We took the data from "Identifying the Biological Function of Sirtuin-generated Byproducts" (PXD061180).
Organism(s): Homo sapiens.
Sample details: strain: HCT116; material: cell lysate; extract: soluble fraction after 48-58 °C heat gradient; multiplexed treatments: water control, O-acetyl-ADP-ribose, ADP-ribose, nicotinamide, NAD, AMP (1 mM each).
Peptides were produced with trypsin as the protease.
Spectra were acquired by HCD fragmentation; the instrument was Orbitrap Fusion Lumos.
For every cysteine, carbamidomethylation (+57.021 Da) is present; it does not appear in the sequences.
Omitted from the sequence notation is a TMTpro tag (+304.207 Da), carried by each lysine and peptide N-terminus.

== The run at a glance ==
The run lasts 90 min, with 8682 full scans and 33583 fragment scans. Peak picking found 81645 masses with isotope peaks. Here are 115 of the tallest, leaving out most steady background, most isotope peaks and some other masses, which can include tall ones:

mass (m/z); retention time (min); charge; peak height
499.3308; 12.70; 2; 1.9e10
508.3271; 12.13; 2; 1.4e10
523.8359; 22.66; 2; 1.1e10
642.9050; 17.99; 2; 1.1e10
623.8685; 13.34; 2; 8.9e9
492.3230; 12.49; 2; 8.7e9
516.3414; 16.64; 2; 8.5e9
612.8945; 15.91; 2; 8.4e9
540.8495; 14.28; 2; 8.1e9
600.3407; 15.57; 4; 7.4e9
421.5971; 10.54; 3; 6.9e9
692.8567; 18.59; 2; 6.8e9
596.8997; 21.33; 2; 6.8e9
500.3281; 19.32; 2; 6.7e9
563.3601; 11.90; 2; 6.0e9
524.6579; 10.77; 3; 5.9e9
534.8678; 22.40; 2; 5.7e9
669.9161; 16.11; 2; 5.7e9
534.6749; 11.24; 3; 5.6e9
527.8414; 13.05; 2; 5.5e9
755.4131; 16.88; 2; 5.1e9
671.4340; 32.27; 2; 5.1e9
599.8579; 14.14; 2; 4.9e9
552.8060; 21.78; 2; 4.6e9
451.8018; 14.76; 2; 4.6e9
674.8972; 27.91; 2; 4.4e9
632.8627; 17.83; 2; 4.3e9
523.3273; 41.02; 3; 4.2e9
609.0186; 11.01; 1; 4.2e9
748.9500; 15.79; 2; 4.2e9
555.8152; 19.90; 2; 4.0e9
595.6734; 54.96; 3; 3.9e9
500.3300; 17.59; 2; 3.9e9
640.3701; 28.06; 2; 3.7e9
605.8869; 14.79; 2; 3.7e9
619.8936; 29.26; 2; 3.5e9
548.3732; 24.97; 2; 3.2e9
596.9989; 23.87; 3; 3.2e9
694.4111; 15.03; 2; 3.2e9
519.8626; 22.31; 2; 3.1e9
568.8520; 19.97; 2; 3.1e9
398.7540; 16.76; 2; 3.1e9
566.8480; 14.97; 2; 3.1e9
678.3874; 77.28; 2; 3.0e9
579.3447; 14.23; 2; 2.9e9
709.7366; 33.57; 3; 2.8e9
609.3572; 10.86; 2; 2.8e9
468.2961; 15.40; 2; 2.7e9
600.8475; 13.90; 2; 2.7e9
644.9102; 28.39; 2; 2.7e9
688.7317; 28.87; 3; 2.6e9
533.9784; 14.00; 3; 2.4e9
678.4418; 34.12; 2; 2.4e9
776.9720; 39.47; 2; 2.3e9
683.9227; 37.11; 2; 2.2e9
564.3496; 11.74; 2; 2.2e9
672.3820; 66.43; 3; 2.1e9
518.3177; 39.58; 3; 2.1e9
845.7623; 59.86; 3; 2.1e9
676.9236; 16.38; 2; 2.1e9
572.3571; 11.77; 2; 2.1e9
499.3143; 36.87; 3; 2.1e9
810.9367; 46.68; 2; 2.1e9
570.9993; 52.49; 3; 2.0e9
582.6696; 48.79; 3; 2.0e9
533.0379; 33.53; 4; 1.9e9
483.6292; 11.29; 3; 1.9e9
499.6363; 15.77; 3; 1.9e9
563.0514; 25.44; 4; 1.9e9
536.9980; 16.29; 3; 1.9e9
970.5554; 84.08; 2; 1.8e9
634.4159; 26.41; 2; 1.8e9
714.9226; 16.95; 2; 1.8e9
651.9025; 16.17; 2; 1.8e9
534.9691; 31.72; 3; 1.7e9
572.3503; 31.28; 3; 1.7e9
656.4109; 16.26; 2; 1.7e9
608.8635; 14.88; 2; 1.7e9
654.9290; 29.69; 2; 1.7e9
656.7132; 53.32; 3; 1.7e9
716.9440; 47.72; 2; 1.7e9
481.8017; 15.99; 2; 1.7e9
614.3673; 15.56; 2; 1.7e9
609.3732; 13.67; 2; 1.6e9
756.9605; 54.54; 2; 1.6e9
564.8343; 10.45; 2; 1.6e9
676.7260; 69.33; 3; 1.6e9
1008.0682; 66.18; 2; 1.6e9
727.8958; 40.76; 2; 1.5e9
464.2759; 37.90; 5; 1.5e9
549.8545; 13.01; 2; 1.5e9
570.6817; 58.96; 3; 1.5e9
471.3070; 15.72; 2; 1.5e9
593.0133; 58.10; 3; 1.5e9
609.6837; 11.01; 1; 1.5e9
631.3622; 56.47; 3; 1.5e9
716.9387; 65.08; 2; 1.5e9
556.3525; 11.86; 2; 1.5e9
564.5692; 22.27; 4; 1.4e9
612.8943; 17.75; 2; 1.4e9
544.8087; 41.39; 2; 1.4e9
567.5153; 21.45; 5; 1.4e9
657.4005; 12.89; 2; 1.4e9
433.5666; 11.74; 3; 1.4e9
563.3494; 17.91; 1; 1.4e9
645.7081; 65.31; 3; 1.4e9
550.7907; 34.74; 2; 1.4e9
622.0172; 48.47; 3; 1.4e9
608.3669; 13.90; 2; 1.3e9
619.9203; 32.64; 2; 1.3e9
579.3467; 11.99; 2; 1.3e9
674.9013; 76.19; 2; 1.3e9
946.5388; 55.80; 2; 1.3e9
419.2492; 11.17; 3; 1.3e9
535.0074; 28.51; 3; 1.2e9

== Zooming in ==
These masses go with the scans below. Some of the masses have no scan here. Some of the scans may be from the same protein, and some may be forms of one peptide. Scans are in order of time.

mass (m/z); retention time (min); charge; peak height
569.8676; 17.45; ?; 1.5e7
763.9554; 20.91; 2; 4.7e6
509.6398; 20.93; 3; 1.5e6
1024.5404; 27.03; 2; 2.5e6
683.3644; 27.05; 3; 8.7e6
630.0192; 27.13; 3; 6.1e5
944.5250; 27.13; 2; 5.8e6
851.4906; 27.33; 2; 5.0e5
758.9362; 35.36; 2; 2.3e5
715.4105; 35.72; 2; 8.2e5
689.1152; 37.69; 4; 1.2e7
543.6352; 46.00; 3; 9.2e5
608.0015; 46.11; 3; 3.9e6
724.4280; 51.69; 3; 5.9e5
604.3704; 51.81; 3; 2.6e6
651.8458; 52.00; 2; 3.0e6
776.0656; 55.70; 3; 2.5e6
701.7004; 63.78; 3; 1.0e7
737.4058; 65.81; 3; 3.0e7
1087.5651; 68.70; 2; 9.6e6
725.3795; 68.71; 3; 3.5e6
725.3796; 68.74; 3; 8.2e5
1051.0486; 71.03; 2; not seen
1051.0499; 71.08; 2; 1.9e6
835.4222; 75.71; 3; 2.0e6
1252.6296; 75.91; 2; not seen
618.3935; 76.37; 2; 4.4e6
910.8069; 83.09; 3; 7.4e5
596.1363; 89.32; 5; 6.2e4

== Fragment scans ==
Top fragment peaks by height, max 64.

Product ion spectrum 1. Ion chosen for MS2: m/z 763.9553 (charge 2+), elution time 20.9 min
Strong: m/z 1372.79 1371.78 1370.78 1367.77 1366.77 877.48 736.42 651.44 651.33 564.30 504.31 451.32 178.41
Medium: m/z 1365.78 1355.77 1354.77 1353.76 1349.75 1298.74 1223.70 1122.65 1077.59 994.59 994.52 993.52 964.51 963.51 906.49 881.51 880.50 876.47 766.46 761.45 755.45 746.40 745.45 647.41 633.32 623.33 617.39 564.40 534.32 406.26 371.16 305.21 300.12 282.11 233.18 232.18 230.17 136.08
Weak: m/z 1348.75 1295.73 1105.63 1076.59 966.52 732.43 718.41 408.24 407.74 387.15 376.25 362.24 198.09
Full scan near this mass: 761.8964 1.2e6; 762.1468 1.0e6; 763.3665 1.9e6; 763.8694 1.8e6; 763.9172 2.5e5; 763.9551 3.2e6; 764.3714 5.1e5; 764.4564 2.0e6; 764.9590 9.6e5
Fragment assignments: y1 (451.32), y2 (564.40), y3 (651.44), y4 (766.46), y5 (880.50), b1 (406.26), b2 (534.32), b3 (647.41), b4 (761.45), b5 (876.47), b6 (963.51), b7 (1076.59), p-NH3^2 (755.45), whole tag (305.21)
ID: TQLNDSLK [good]
Source protein: Golgin subfamily B member 1 (GOLGB1, Q14789)

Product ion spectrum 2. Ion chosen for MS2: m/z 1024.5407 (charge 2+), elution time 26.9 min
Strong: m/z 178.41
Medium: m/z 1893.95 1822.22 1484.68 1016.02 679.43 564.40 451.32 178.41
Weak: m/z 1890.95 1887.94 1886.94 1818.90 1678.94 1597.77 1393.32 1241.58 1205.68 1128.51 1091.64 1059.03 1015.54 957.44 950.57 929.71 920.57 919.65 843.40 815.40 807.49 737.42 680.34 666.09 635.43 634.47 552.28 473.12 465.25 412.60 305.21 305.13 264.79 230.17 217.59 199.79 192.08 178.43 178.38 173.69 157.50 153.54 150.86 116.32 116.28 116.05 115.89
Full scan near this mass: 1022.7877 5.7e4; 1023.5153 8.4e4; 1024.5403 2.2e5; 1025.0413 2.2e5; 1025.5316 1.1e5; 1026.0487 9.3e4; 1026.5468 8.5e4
Fragment assignments: y1 (451.32), y2 (564.40), y3 (679.43), y4 (807.49), y5 (920.57), y7 (1091.64), y8 (1205.68), b1 (465.25), b2 (552.28), b3 (680.34), b4 (843.40), b5 (957.44), b7 (1128.51), b8 (1241.58), b10 (1484.68), b11 (1597.77), a4 (815.40), p-H2O^2 (1015.54), p-NH3^2 (1016.02), whole tag (305.21)
ID: CSQYNGNLQDLK [firm]
Source protein: Cold shock domain-containing protein E1 (CSDE1, O75534)

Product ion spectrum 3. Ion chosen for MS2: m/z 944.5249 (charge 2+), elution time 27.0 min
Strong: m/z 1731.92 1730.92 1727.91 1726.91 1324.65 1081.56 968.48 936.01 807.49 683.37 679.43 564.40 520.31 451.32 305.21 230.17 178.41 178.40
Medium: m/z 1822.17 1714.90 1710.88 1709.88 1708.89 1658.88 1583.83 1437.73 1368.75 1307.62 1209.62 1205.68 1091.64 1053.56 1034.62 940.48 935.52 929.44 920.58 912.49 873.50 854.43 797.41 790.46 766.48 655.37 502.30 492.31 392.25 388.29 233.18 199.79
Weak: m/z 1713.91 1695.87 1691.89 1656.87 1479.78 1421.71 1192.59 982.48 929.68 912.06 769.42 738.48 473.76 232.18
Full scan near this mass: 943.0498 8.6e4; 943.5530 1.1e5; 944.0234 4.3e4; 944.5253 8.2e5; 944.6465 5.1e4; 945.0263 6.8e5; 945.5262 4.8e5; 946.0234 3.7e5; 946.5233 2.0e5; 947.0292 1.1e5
Compared with scan 2, this peptide measures about 160.03 Da lighter. Recurring here: that scan's y1, y2, y3, y4, y5, y7 and y8. Moved by the same mass: scan 2's b2 to 392.25 (b1 here), b3 to 520.31 (b2 here), b4 to 683.37 (b3 here), b5 to 797.41 (b4 here), b7 to 968.48 (b6 here).
Fragment assignments: y1 (451.32), y2 (564.40), y3 (679.43), y4 (807.49), y5 (920.58), y6 (1034.62), y7 (1091.64), y8 (1205.68), y9 (1368.75), b1 (392.25), b2 (520.31), b3 (683.37), b4 (797.41), b5 (854.43), b6 (968.48), b7 (1081.56), b8 (1209.62), b9 (1324.65), b10 (1437.73), y4-NH3 (790.46), y10-NH3 (1479.78), b2-H2O (502.30), b8-NH3 (1192.59), b9-NH3 (1307.62), a2 (492.31), a3 (655.37), a4 (769.42), a6 (940.48), a7 (1053.56), p-H2O^2 (935.52), p-NH3^2 (936.01), whole tag (305.21)
ID: SQYNGNLQDLK [firm]
Source protein: Cold shock domain-containing protein E1 (CSDE1, O75534)

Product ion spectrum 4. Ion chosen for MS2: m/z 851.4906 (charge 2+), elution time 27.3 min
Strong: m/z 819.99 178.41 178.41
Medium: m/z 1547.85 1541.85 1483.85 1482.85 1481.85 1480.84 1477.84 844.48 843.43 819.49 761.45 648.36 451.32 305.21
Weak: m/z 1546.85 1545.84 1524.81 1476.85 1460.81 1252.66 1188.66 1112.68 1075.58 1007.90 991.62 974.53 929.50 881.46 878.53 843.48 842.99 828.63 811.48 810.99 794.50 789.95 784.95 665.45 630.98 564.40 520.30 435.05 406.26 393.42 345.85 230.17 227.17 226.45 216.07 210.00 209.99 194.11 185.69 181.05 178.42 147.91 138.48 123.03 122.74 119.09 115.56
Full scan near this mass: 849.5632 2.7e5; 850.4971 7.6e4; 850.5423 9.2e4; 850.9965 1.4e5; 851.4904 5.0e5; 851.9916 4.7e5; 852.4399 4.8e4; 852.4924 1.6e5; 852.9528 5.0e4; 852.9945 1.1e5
Fragment assignments: y1 (451.32), y2 (564.40), y3 (665.45), y4 (794.50), b1 (406.26), b2 (520.30), b3 (648.36), b4 (761.45), b5-CH4SO (844.48), p-CH4SO^2 (819.49), whole tag (305.21)
ID: TNQLM[Oxidation]ETLK [good]
Source protein: Golgin subfamily B member 1 (GOLGB1, Q14789)

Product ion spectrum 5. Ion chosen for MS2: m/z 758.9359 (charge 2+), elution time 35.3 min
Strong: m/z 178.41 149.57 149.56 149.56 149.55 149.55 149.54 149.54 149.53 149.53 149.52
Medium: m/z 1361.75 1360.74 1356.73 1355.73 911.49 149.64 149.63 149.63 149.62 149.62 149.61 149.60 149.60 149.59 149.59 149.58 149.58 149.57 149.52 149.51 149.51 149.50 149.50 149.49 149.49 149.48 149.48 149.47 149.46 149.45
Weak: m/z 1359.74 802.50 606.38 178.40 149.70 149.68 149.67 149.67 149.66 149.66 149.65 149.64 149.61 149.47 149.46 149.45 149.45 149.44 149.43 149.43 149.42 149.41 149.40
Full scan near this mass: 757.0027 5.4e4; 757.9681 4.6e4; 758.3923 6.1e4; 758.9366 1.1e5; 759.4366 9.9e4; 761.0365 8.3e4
Fragment assignments: none
ID: no peptide assigned

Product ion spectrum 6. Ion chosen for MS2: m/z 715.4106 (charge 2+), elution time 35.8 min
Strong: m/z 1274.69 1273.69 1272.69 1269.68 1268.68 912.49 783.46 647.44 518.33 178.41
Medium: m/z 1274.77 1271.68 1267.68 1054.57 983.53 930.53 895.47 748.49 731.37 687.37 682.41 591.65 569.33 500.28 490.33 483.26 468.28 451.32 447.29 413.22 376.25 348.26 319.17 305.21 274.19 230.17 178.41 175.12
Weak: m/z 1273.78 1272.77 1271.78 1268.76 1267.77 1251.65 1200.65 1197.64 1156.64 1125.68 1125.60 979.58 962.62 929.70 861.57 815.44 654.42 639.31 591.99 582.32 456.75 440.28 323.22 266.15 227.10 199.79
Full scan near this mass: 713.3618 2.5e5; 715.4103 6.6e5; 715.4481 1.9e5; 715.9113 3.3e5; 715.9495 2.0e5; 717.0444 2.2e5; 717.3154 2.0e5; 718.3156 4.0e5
Fragment assignments: y1 (175.12), y2 (274.19), y4 (500.28), y7 (815.44), y8 (912.49), y8^2 (456.75), y9 (983.53), y10 (1054.57), b1 (376.25), b2 (447.29), b3 (518.33), b7 (930.53), b9 (1156.64), y4-NH3 (483.26), y8-NH3 (895.47), a1 (348.26), a3 (490.33), int. APP (266.15), int. PPAF (413.22), int. PPAFPE (639.31), whole tag (305.21)
ID: AAAPPAFPEVR [firm]
Source protein: G protein-regulated inducer of neurite outgrowth 1 (GPRIN1, Q7Z2K8)

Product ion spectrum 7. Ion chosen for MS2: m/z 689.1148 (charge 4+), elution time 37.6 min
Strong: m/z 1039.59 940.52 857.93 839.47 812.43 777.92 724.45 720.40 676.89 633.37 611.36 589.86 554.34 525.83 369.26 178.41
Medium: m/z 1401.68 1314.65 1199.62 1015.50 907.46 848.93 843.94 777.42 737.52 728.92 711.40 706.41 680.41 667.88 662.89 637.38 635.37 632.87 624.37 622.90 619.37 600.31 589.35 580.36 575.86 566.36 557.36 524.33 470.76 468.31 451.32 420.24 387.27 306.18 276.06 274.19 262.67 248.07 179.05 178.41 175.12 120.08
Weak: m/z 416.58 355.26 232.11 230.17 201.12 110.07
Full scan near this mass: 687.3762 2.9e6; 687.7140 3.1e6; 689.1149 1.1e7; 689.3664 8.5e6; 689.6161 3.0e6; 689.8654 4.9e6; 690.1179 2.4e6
Fragment assignments: y1 (175.12), y2 (274.19), y3 (387.27), y4 (524.33), y4^2 (262.67), y5 (611.36), y5^2 (306.18), y6 (724.45), y7 (839.47), y7^2 (420.24), y8 (940.52), y8^2 (470.76), y9 (1039.59), y10 (1199.62), y10^2 (600.31), y11 (1314.65), y12 (1401.68), b1 (737.52), b1^2 (369.26), b3^2 (468.31), b4^2 (525.83), b5^2 (554.34), b6^2 (589.86), b7^2 (633.37), b8^2 (676.89), b9^2 (720.40), b10^2 (777.92), b11^2 (857.93), b12^2 (907.46), b14^2 (1015.50), b7-H2O^2 (624.37), b8-H2O^2 (667.88), b9-H2O^2 (711.40), b11-H2O^2 (848.93), int. VT (201.12), int. N[Deamidated]C-CO (248.07), int. N[Deamidated]C (276.06), immonium H (110.07)
ID: KPTDGASSSN[Deamidated]CVTDISHLVR [firm]
Source protein: Nuclear autoantigenic sperm protein (NASP, P49321)

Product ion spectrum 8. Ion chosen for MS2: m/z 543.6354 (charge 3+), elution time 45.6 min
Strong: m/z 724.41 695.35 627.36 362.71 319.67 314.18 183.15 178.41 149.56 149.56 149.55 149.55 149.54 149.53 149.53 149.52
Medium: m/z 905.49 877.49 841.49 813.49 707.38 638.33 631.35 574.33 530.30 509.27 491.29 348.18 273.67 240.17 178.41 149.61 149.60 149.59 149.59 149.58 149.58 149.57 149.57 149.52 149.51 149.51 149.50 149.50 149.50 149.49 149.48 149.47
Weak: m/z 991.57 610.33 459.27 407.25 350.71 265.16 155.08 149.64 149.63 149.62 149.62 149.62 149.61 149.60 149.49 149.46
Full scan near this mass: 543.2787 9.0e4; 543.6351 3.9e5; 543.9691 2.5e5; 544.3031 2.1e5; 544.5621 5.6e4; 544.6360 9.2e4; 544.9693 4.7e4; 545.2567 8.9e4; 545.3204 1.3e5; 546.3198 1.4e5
Fragment assignments: y4 (459.27), y5 (530.30), y6 (627.36), y6^2 (314.18), y7 (724.41), y7^2 (362.71), y10 (991.57), b1 (491.29), b2 (638.33), b3 (695.35), b5 (905.49), y7-NH3 (707.38), b2-CH4SO (574.33), b3-CH4SO (631.35), b5-CH4SO (841.49), a2 (610.33), a5 (877.49)
ID: WM[Oxidation]GPIPPAVNAR [firm]
Source protein: Glutathione S-transferase kappa 1 (GSTK1, Q9Y2Q3)

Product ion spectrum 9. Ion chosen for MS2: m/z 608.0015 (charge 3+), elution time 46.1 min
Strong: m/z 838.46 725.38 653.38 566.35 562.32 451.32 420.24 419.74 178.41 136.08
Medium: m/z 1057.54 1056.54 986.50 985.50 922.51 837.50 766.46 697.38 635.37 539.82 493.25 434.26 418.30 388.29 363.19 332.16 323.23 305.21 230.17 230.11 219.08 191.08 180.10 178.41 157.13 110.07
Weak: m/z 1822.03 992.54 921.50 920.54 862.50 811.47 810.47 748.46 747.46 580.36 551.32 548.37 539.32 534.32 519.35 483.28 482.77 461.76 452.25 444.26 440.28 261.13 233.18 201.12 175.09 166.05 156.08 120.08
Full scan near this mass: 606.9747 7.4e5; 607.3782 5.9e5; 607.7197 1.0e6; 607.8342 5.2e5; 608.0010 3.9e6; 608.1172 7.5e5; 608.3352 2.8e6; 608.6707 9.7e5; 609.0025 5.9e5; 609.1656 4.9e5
Fragment assignments: y1 (451.32), y2 (566.35), y3 (653.38), y4 (766.46), y5 (837.50), b1 (434.26), b2 (562.32), b3 (725.38), b4 (838.46), b5 (985.50), b6 (1056.54), y3-H2O (635.37), y4-H2O (748.46), y6-CH4SO (920.54), b5-CH4SO (921.50), b6-CH4SO (992.54), a2 (534.32), a3 (697.38), a4 (810.47), int. M[Oxidation]A-CO (191.08), int. IS (201.12), int. M[Oxidation]A (219.08), int. LM[Oxidation] (261.13), int. LM[Oxidation]A (332.16), immonium Y (136.08), whole tag (305.21)
ID: EQYLM[Oxidation]AISDK [firm]
Source protein: Golgin subfamily B member 1 (GOLGB1, Q14789)

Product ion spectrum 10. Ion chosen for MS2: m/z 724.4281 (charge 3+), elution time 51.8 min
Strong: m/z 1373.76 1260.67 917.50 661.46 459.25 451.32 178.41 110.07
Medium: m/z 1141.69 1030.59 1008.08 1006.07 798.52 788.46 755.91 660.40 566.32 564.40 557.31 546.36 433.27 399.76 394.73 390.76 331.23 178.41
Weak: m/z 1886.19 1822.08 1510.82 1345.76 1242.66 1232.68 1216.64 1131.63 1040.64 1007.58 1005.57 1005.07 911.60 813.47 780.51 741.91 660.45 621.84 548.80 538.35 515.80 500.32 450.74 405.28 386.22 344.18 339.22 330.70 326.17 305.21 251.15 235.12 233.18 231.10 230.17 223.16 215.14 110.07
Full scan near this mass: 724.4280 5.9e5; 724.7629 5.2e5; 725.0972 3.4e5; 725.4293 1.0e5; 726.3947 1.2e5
Fragment assignments: y1 (451.32), y2 (564.40), y3 (661.46), y3^2 (331.23), y4 (798.52), y4^2 (399.76), y5 (911.60), y6 (1040.64), y7 (1141.69), y11^2 (813.47), b1 (433.27), b2 (546.36), b3 (660.40), b4 (788.46), b5 (917.50), b6 (1030.59), b7 (1131.63), b8 (1260.67), b9 (1373.76), b10 (1510.82), b10^2 (755.91), y4-H2O (780.51), b8-H2O (1242.66), a1 (405.28), a8 (1232.68), a9 (1345.76), int. IT (215.14), int. LH-CO (223.16), int. TE (231.10), int. HP (235.12), int. LH (251.15), int. EIT-H2O (326.17), int. EIT (344.18), immonium H (110.07), whole tag (305.21)
ID: QINQEITELHPLK [firm]
Source protein: Golgin subfamily B member 1 (GOLGB1, Q14789)

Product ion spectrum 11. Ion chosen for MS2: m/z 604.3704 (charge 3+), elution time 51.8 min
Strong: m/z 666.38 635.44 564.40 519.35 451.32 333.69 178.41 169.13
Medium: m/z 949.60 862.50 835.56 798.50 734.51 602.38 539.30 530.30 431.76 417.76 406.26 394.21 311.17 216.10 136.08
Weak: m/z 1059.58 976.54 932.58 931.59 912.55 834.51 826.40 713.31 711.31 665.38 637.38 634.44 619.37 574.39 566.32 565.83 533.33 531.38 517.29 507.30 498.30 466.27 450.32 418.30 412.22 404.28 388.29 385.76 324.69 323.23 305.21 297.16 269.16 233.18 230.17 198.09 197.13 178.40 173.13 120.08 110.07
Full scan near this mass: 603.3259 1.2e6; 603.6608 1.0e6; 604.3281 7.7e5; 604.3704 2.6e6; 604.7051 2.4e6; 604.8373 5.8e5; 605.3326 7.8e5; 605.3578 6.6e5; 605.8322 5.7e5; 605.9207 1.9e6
Fragment assignments: y1 (451.32), y2 (564.40), y3 (635.44), y4 (734.51), y5 (835.56), y6 (949.60), b1 (406.26), b2 (519.35), b3 (666.38), b5 (862.50), b6 (976.54), y6-H2O (931.59), y6-NH3 (932.58), b3-CH4SO (602.38), b5-CH4SO (798.50), b6-CH4SO (912.55), b7-H2O (1059.58), a5 (834.51), int. PV-CO (169.13), int. PV (197.13), int. NT-H2O (198.09), int. NT (216.10), int. PVN (311.17), int. PVNT (412.22), whole tag (305.21)
ID: TLM[Oxidation]PVNTVALK [firm]
Source protein: Mitochondrial antiviral-signaling protein (MAVS, Q7Z434)

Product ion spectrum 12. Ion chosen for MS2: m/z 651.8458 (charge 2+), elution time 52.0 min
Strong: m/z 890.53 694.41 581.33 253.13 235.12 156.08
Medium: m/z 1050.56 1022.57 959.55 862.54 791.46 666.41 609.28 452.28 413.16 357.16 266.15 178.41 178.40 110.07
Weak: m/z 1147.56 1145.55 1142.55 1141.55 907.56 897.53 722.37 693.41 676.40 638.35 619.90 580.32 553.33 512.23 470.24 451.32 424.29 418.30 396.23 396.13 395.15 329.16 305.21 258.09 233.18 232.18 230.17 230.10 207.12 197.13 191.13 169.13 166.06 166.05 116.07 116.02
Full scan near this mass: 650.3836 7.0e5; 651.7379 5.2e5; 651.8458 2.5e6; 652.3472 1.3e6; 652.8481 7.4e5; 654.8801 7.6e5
Fragment assignments: y1 (156.08), y2 (253.13), y3 (413.16), y4 (512.23), y5 (609.28), y6 (722.37), b1 (452.28), b2 (581.33), b3 (694.41), b4 (791.46), b5 (890.53), b6 (1050.56), y2-H2O (235.12), y3-H2O (395.15), b3-H2O (676.40), a1 (424.29), a2 (553.33), a3 (666.41), a5 (862.54), a6 (1022.57), int. PV-CO (169.13), int. PV (197.13), int. CP-CO (230.10), int. CP (258.09), int. PVC (357.16), int. IPVC (470.24), immonium H (110.07), whole tag (305.21)
ID: FEIPVCPH [firm]
Source protein: Mitochondrial enolase superfamily member 1 (ENOSF1, Q7L5Y1)

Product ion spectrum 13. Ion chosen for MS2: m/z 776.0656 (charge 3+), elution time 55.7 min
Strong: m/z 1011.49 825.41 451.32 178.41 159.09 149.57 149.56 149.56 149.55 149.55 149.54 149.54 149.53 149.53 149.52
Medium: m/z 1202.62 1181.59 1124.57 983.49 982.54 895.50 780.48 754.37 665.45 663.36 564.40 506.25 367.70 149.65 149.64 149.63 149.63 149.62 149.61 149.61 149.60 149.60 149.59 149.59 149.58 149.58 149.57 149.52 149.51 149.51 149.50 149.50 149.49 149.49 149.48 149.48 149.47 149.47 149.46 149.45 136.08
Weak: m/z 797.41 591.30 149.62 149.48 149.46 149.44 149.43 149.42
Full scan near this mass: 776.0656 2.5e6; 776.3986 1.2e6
Fragment assignments: y1 (451.32), y2 (564.40), y3 (665.45), y4 (780.48), y5 (895.50), y6 (982.54), y8 (1202.62), b4 (754.37), b5 (825.41), b6 (1011.49), b7 (1124.57), b8 (1181.59), a5 (797.41), a6 (983.49), immonium Y (136.08), immonium W (159.09)
ID: TTSCAWLGYSDDTLK [firm]
Source protein: Mitochondrial enolase superfamily member 1 (ENOSF1, Q7L5Y1)

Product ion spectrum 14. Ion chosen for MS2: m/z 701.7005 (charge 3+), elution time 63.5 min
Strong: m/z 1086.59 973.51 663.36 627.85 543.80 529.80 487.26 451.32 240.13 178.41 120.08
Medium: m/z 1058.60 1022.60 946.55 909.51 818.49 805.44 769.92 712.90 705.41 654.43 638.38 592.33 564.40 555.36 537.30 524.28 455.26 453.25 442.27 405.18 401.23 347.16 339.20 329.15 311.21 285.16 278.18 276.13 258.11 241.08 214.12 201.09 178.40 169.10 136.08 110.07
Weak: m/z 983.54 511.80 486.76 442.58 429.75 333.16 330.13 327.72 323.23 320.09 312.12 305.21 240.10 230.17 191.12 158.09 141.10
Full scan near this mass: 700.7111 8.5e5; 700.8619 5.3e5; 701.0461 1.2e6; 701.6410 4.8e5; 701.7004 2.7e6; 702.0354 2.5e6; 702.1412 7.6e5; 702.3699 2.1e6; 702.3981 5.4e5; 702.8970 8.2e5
Fragment assignments: y3 (347.16), b1 (442.27), b2 (555.36), b2^2 (278.18), b3 (654.43), b3^2 (327.72), b4^2 (401.23), b5^2 (429.75), b6 (973.51), b6^2 (487.26), b7 (1086.59), b7^2 (543.80), b8^2 (592.33), b9^2 (627.85), b10^2 (663.36), b11^2 (712.90), b12^2 (769.92), b13^2 (805.44), y2-H2O (201.09), y3-H2O (329.15), y3-NH3 (330.13), b6-CH4SO (909.51), b7-CH4SO (1022.60), a7 (1058.60), int. PA-CO (141.10), int. PA (169.10), int. VN (214.12), int. QE-H2O (240.10), int. PAA (240.13), int. QE (258.11), int. FQ (276.13), int. AVN (285.16), int. M[Oxidation]GD (320.09), int. NAF (333.16), int. PAAV (339.20), int. FQE (405.18), int. PAAVN (453.25), int. PAAVNA (524.28), immonium H (110.07), immonium F (120.08), whole tag (305.21)
ID: HLVM[Oxidation]GDIPAAVNAFQEA [firm]
Source protein: Nuclear autoantigenic sperm protein (NASP, P49321)

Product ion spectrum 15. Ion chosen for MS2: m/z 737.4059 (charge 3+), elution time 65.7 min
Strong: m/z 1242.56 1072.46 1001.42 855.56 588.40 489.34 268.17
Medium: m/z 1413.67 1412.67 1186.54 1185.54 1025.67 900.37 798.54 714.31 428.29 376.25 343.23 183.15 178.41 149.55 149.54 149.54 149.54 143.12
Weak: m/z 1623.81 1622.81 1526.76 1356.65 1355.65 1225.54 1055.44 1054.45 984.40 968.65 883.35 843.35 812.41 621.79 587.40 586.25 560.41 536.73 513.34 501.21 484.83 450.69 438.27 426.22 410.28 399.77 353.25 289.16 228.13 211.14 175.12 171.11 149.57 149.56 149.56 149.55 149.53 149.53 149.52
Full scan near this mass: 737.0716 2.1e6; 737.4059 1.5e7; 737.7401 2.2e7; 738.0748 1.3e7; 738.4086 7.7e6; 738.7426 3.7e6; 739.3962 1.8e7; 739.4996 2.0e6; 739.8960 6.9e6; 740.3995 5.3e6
Fragment assignments: y1 (175.12), y2 (289.16), y3 (426.22), y4 (586.25), y5 (714.31), y6 (843.35), y7 (900.37), y7^2 (450.69), y8 (1001.42), y8^2 (501.21), y9 (1072.46), y9^2 (536.73), y10 (1185.54), y11 (1242.56), y11^2 (621.79), y12 (1355.65), y13 (1412.67), y15 (1622.81), b1 (376.25), b2 (489.34), b3 (588.40), b5 (798.54), b6 (855.56), b7 (968.65), b8 (1025.67), y7-NH3 (883.35), y8-NH3 (984.40), y9-H2O (1054.45), y9-NH3 (1055.44), y11-NH3 (1225.54), a3 (560.41), int. LG-CO (143.12), int. LG (171.11), int. PL-CO (183.15), int. PL (211.14), int. GIG (228.13), int. PLG (268.17), int. PLGIG (438.27), y10 isotope (1186.54), y12 isotope (1356.65), y13 isotope (1413.67), y15 isotope (1623.81)
ID: ALVPLGIGIATGEQCHNR [firm]
Source protein: Mitochondrial enolase superfamily member 1 (ENOSF1, Q7L5Y1)

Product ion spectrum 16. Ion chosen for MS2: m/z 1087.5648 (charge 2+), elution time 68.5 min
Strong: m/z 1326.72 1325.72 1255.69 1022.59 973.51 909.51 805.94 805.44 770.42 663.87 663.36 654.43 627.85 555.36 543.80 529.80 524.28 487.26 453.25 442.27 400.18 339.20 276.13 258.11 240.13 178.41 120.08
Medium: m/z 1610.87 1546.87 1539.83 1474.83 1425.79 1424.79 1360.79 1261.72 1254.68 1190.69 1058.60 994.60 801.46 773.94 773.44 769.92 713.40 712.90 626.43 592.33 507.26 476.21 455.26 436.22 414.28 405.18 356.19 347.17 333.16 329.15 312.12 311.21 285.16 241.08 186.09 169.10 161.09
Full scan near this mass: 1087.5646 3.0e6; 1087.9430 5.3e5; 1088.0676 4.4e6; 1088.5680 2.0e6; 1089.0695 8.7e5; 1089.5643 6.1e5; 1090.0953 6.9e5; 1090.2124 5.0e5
Compared with scan 14, this peptide measures about 71.04 Da heavier. Recurring here: scan 14's b2, b3, b6, b9^2, b10^2, b11^2, b12^2 and b13^2.
Fragment assignments: y2 (161.09), b1 (442.27), b2 (555.36), b3 (654.43), b4 (801.46), b6 (973.51), b9 (1254.68), b9^2 (627.85), b10 (1325.72), b10^2 (663.36), b11 (1424.79), b11^2 (712.90), b12^2 (769.92), b13^2 (805.44), y4-H2O (400.18), b6-CH4SO (909.51), b7-CH4SO (1022.59), b9-CH4SO (1190.69), b10-CH4SO (1261.72), b11-CH4SO (1360.79), b12-CH4SO (1474.83), a1 (414.28), a3 (626.43), int. PAA (240.13), int. AVN (285.16), int. QEA (329.15), int. NAF (333.16), int. PAAV (339.20), int. AFQ (347.17), int. AAVN (356.19), int. FQE (405.18), int. PAAVN (453.25), int. AFQE (476.21), int. PAAVNA (524.28), immonium F (120.08), b10^2 isotope (663.87), b11^2 isotope (713.40), b12^2 isotope (770.42), b13^2 isotope (805.94), b9 isotope (1255.69), b10 isotope (1326.72), b11 isotope (1425.79)
ID: HLVM[Oxidation]GDIPAAVNAFQEAA [firm]
Source protein: Nuclear autoantigenic sperm protein (NASP, P49321)

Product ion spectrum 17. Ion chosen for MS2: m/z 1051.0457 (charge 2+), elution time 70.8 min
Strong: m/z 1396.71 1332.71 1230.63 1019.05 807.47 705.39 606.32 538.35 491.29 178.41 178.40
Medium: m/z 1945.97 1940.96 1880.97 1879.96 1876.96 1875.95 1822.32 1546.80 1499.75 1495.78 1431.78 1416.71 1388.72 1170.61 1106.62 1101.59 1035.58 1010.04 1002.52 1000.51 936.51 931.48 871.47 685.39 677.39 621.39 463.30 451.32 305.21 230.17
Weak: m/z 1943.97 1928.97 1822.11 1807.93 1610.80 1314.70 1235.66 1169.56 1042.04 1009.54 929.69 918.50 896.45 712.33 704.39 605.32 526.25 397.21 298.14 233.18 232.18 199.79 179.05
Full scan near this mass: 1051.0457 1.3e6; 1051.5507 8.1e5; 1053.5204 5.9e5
Fragment assignments: y1 (451.32), y2 (538.35), y3 (685.39), y4 (871.47), y5 (1000.51), y7 (1170.61), y9 (1396.71), y10 (1495.78), y11 (1610.80), b1 (491.29), b2 (606.32), b3 (705.39), b5 (931.48), b6 (1002.52), b7 (1101.59), b8 (1230.63), b9 (1416.71), y3-CH4SO (621.39), y4-CH4SO (807.47), y5-CH4SO (936.51), y6-CH4SO (1035.58), y7-CH4SO (1106.62), y8-CH4SO (1235.66), y9-CH4SO (1332.71), y10-CH4SO (1431.78), y11-CH4SO (1546.80), b10-CH4SO (1499.75), a1 (463.30), a3 (677.39), a9 (1388.72), p-CH4SO^2 (1019.05), p-H2O^2 (1042.04), int. PEA (298.14), int. VPEA (397.21), int. PEAVE (526.25), int. PEAVEW (712.33), whole tag (305.21)
ID: WDVPEAVEWM[Oxidation]SK [firm]
Source protein: Mitochondrial enolase superfamily member 1 (ENOSF1, Q7L5Y1)

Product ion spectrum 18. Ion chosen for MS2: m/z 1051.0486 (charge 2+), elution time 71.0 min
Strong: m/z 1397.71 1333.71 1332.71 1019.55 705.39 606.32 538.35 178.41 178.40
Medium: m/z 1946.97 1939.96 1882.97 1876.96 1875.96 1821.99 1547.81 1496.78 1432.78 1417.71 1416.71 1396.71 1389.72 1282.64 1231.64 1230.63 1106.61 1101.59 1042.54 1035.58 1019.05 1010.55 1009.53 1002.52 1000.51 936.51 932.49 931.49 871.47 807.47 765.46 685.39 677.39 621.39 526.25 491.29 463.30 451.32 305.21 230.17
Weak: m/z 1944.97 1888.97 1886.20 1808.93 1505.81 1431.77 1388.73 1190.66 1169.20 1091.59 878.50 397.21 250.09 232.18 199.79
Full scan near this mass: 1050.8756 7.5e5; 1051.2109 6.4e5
The same precursor as scan 17 and at about the same time. The peaks in common include that scan's b8, b9, y1, y2, y3, y4, y5 and y9.
Fragment assignments: y1 (451.32), y2 (538.35), y3 (685.39), y4 (871.47), y5 (1000.51), y9 (1396.71), b1 (491.29), b2 (606.32), b3 (705.39), b5 (931.49), b6 (1002.52), b7 (1101.59), b8 (1230.63), b9 (1416.71), y3-CH4SO (621.39), y4-CH4SO (807.47), y5-CH4SO (936.51), y6-CH4SO (1035.58), y7-CH4SO (1106.61), y8-NH3 (1282.64), y9-CH4SO (1332.71), y10-CH4SO (1431.77), a1 (463.30), a3 (677.39), a9 (1388.73), p-CH4SO^2 (1019.05), p-NH3^2 (1042.54), int. VPEA (397.21), int. PEAVE (526.25), whole tag (305.21), b5 isotope (932.49), b8 isotope (1231.64), y9-CH4SO isotope (1333.71), b9 isotope (1417.71)
ID: WDVPEAVEWM[Oxidation]SK [firm]
Source protein: Mitochondrial enolase superfamily member 1 (ENOSF1, Q7L5Y1)

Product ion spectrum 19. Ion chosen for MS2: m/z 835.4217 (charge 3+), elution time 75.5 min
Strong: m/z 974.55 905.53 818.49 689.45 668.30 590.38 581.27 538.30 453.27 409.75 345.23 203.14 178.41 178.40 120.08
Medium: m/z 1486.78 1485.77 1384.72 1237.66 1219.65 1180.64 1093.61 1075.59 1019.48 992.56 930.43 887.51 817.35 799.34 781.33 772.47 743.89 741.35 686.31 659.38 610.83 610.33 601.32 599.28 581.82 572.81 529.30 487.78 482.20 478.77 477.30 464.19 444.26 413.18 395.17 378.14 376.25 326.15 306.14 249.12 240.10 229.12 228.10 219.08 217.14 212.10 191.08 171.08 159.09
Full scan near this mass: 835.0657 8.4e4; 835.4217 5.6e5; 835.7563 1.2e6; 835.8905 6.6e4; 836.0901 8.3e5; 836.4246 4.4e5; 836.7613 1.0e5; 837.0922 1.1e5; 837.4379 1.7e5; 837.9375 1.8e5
Fragment assignments: y2 (203.14), y12 (1019.48), b1 (376.25), b2 (477.30), b3 (590.38), b4 (689.45), b5 (818.49), b6 (905.53), b7 (992.56), b8 (1093.61), b9 (1180.64), b10 (1237.66), b11 (1384.72), b12 (1485.77), b6-H2O (887.51), b7-H2O (974.55), b8-H2O (1075.59), b10-H2O (1219.65), int. SM-CO (191.08), int. PGG (212.10), int. SM (219.08), int. VE (229.12), int. FT (249.12), int. GFT (306.14), int. PGGGG (326.15), int. PGGGGS (413.18), immonium F (120.08), b12 isotope (1486.78)
ID: ATLVESSTSGFTPGGGGSSVSMIA [firm]
Source protein: Nuclear autoantigenic sperm protein (NASP, P49321)

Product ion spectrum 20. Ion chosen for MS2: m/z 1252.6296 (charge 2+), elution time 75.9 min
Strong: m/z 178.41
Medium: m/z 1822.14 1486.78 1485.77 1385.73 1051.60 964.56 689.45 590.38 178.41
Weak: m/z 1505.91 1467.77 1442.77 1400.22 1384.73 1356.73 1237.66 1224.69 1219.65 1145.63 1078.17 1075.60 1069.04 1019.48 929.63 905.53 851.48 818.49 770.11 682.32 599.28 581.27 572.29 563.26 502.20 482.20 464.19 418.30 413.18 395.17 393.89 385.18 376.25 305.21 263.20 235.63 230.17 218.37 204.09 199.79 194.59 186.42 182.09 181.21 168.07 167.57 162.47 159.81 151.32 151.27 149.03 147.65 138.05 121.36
The same neutral mass as scan 19, in a different charge state and at about the same time. The peaks in common include scan 19's b3, b4, b5, b6, b10, b11, b12 and y12.
Fragment assignments: y12 (1019.48), b1 (376.25), b3 (590.38), b4 (689.45), b5 (818.49), b6 (905.53), b10 (1237.66), b11 (1384.73), b12 (1485.77), b8-H2O (1075.60), b10-H2O (1219.65), b12-H2O (1467.77), a11 (1356.73), whole tag (305.21), b11 isotope (1385.73), b12 isotope (1486.78)
ID: ATLVESSTSGFTPGGGGSSVSMIA [good]
Source protein: Nuclear autoantigenic sperm protein (NASP, P49321)

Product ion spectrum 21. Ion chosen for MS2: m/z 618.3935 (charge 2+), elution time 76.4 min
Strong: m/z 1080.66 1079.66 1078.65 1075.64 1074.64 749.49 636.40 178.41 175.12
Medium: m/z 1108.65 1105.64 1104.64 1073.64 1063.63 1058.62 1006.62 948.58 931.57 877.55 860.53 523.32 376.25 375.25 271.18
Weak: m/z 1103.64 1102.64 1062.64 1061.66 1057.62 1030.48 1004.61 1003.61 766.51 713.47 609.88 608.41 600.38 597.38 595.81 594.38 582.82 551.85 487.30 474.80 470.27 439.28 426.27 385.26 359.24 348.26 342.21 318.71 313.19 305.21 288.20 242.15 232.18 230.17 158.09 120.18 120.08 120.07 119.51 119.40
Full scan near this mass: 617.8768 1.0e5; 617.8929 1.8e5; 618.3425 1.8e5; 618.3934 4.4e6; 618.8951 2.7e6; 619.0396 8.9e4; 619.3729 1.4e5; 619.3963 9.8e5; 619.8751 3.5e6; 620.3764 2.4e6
Fragment assignments: y1 (175.12), y2 (288.20), y3 (359.24), y4 (487.30), y5 (600.38), y6 (713.47), y7 (860.53), b1 (376.25), b2 (523.32), b3 (636.40), b4 (749.49), b5 (877.55), b6 (948.58), b7 (1061.66), y1-NH3 (158.09), y2-NH3 (271.18), y3-NH3 (342.21), y4-NH3 (470.27), a1 (348.26), a3 (608.41), p-NH3^2 (609.88), int. LQA (313.19), int. LLQA (426.27), immonium F (120.08), whole tag (305.21)
ID: AFLLQALR [firm]
Source protein: LisH domain-containing protein ARMC9 (ARMC9, Q7Z3E5)

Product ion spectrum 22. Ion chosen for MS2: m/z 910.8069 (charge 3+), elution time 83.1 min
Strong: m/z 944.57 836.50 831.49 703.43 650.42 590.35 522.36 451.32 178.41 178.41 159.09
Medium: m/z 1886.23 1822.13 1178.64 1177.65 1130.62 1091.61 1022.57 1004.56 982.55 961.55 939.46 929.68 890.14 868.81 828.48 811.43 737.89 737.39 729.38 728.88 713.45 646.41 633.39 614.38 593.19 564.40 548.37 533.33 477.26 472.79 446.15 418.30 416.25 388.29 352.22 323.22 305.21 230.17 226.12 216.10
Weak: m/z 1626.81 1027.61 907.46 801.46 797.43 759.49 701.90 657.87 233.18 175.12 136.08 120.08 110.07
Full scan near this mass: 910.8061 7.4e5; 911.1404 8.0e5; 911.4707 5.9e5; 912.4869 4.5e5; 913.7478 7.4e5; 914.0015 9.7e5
Fragment assignments: y1 (451.32), y2 (522.36), y3 (650.42), y4 (836.50), y5 (1022.57), b2 (477.26), b3 (590.35), b4 (703.43), b5 (831.49), b6 (944.57), b7 (1091.61), b8 (1178.64), y3-NH3 (633.39), b7-CH4SO (1027.61), int. SQ (216.10), int. SQDD (446.15), immonium W (159.09), whole tag (305.21)
ID: GDILQIM[Oxidation]SQDDATWWQAK [firm]
Source protein: MAGUK p55 subfamily member 7 (MPP7, Q5T2T1)

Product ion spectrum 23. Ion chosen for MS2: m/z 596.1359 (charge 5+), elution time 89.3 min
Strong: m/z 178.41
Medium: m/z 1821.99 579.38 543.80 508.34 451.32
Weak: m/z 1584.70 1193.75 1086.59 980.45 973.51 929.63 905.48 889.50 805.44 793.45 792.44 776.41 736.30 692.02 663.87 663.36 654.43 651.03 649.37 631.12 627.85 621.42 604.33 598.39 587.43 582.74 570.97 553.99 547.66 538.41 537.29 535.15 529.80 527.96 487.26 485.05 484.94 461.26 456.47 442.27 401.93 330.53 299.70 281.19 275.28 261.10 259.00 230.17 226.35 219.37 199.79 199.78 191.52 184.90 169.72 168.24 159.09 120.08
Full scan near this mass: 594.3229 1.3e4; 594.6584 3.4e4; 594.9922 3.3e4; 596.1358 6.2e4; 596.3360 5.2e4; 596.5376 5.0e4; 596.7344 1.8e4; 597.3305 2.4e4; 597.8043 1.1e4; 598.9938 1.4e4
Against scan 16, the neutral mass is about 802.53 Da heavier. Shared peaks include that scan's b1, b3, b6, b9^2, b10^2 and b13^2.
Fragment assignments: y1 (451.32), y2 (508.34), y3 (621.42), b1 (442.27), b3 (654.43), b6 (973.51), b6^2 (487.26), b7 (1086.59), b7^2 (543.80), b9^2 (627.85), b10^2 (663.36), b13^2 (805.44), immonium F (120.08), b10^2 isotope (663.87)
ID: HLVM[Oxidation]GDIPAAVNAFQEAASLLGK [good]
Source protein: Nuclear autoantigenic sperm protein (NASP, P49321)

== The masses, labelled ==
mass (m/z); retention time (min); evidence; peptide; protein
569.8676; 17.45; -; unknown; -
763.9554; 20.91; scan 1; TQLNDSLK; GOLGB1
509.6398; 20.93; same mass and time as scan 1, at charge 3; TQLNDSLK; GOLGB1
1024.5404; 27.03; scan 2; CSQYNGNLQDLK; CSDE1
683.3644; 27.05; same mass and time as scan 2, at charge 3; CSQYNGNLQDLK; CSDE1
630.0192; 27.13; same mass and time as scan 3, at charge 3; SQYNGNLQDLK; CSDE1
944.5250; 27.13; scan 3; SQYNGNLQDLK; CSDE1
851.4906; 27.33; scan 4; TNQLM[Oxidation]ETLK; GOLGB1
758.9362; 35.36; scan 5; unknown; -
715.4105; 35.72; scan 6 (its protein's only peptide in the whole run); AAAPPAFPEVR; GPRIN1 (rests on one peptide)
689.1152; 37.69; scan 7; KPTDGASSSN[Deamidated]CVTDISHLVR; NASP
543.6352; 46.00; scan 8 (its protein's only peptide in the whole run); WM[Oxidation]GPIPPAVNAR; GSTK1 (rests on one peptide)
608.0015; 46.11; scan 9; EQYLM[Oxidation]AISDK; GOLGB1
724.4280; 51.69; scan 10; QINQEITELHPLK; GOLGB1
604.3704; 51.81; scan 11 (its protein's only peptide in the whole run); TLM[Oxidation]PVNTVALK; MAVS (rests on one peptide)
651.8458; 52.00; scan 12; FEIPVCPH; ENOSF1
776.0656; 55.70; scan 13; TTSCAWLGYSDDTLK; ENOSF1
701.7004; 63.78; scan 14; HLVM[Oxidation]GDIPAAVNAFQEA; NASP
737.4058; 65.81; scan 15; ALVPLGIGIATGEQCHNR; ENOSF1
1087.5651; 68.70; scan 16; HLVM[Oxidation]GDIPAAVNAFQEAA; NASP
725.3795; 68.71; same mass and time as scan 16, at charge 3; HLVM[Oxidation]GDIPAAVNAFQEAA; NASP
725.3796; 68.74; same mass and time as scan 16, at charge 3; HLVM[Oxidation]GDIPAAVNAFQEAA; NASP
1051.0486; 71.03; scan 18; WDVPEAVEWM[Oxidation]SK; ENOSF1
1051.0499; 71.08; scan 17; WDVPEAVEWM[Oxidation]SK; ENOSF1
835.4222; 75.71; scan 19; ATLVESSTSGFTPGGGGSSVSMIA; NASP
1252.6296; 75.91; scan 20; ATLVESSTSGFTPGGGGSSVSMIA; NASP
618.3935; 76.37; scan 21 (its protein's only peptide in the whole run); AFLLQALR; ARMC9 (rests on one peptide)
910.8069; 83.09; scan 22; GDILQIM[Oxidation]SQDDATWWQAK; MPP7
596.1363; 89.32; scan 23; HLVM[Oxidation]GDIPAAVNAFQEAASLLGK; NASP

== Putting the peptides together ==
- Scans 1, 4, 9 and 10: 4 peptides of Golgin subfamily B member 1 (GOLGB1, Q14789). These scans cover residues 2438-2446, 2906-2918, 2968-2977 and 3032-3039 of its 3259 residues.
- Scans 2 and 3: 2 peptides of Cold shock domain-containing protein E1 (CSDE1, O75534). These scans cover residues 53-64 of its 798 residues.
- Scans 7, 14, 16, 19, 20 and 23: 5 peptides of Nuclear autoantigenic sperm protein (NASP, P49321). These scans cover residues 53-75, 672-695 and 698-717 of its 788 residues.
- Scans 12, 13, 15, 17 and 18: 4 peptides of Mitochondrial enolase superfamily member 1 (ENOSF1, Q7L5Y1). These scans cover residues 191-205, 255-266, 293-310 and 348-355 of its 443 residues.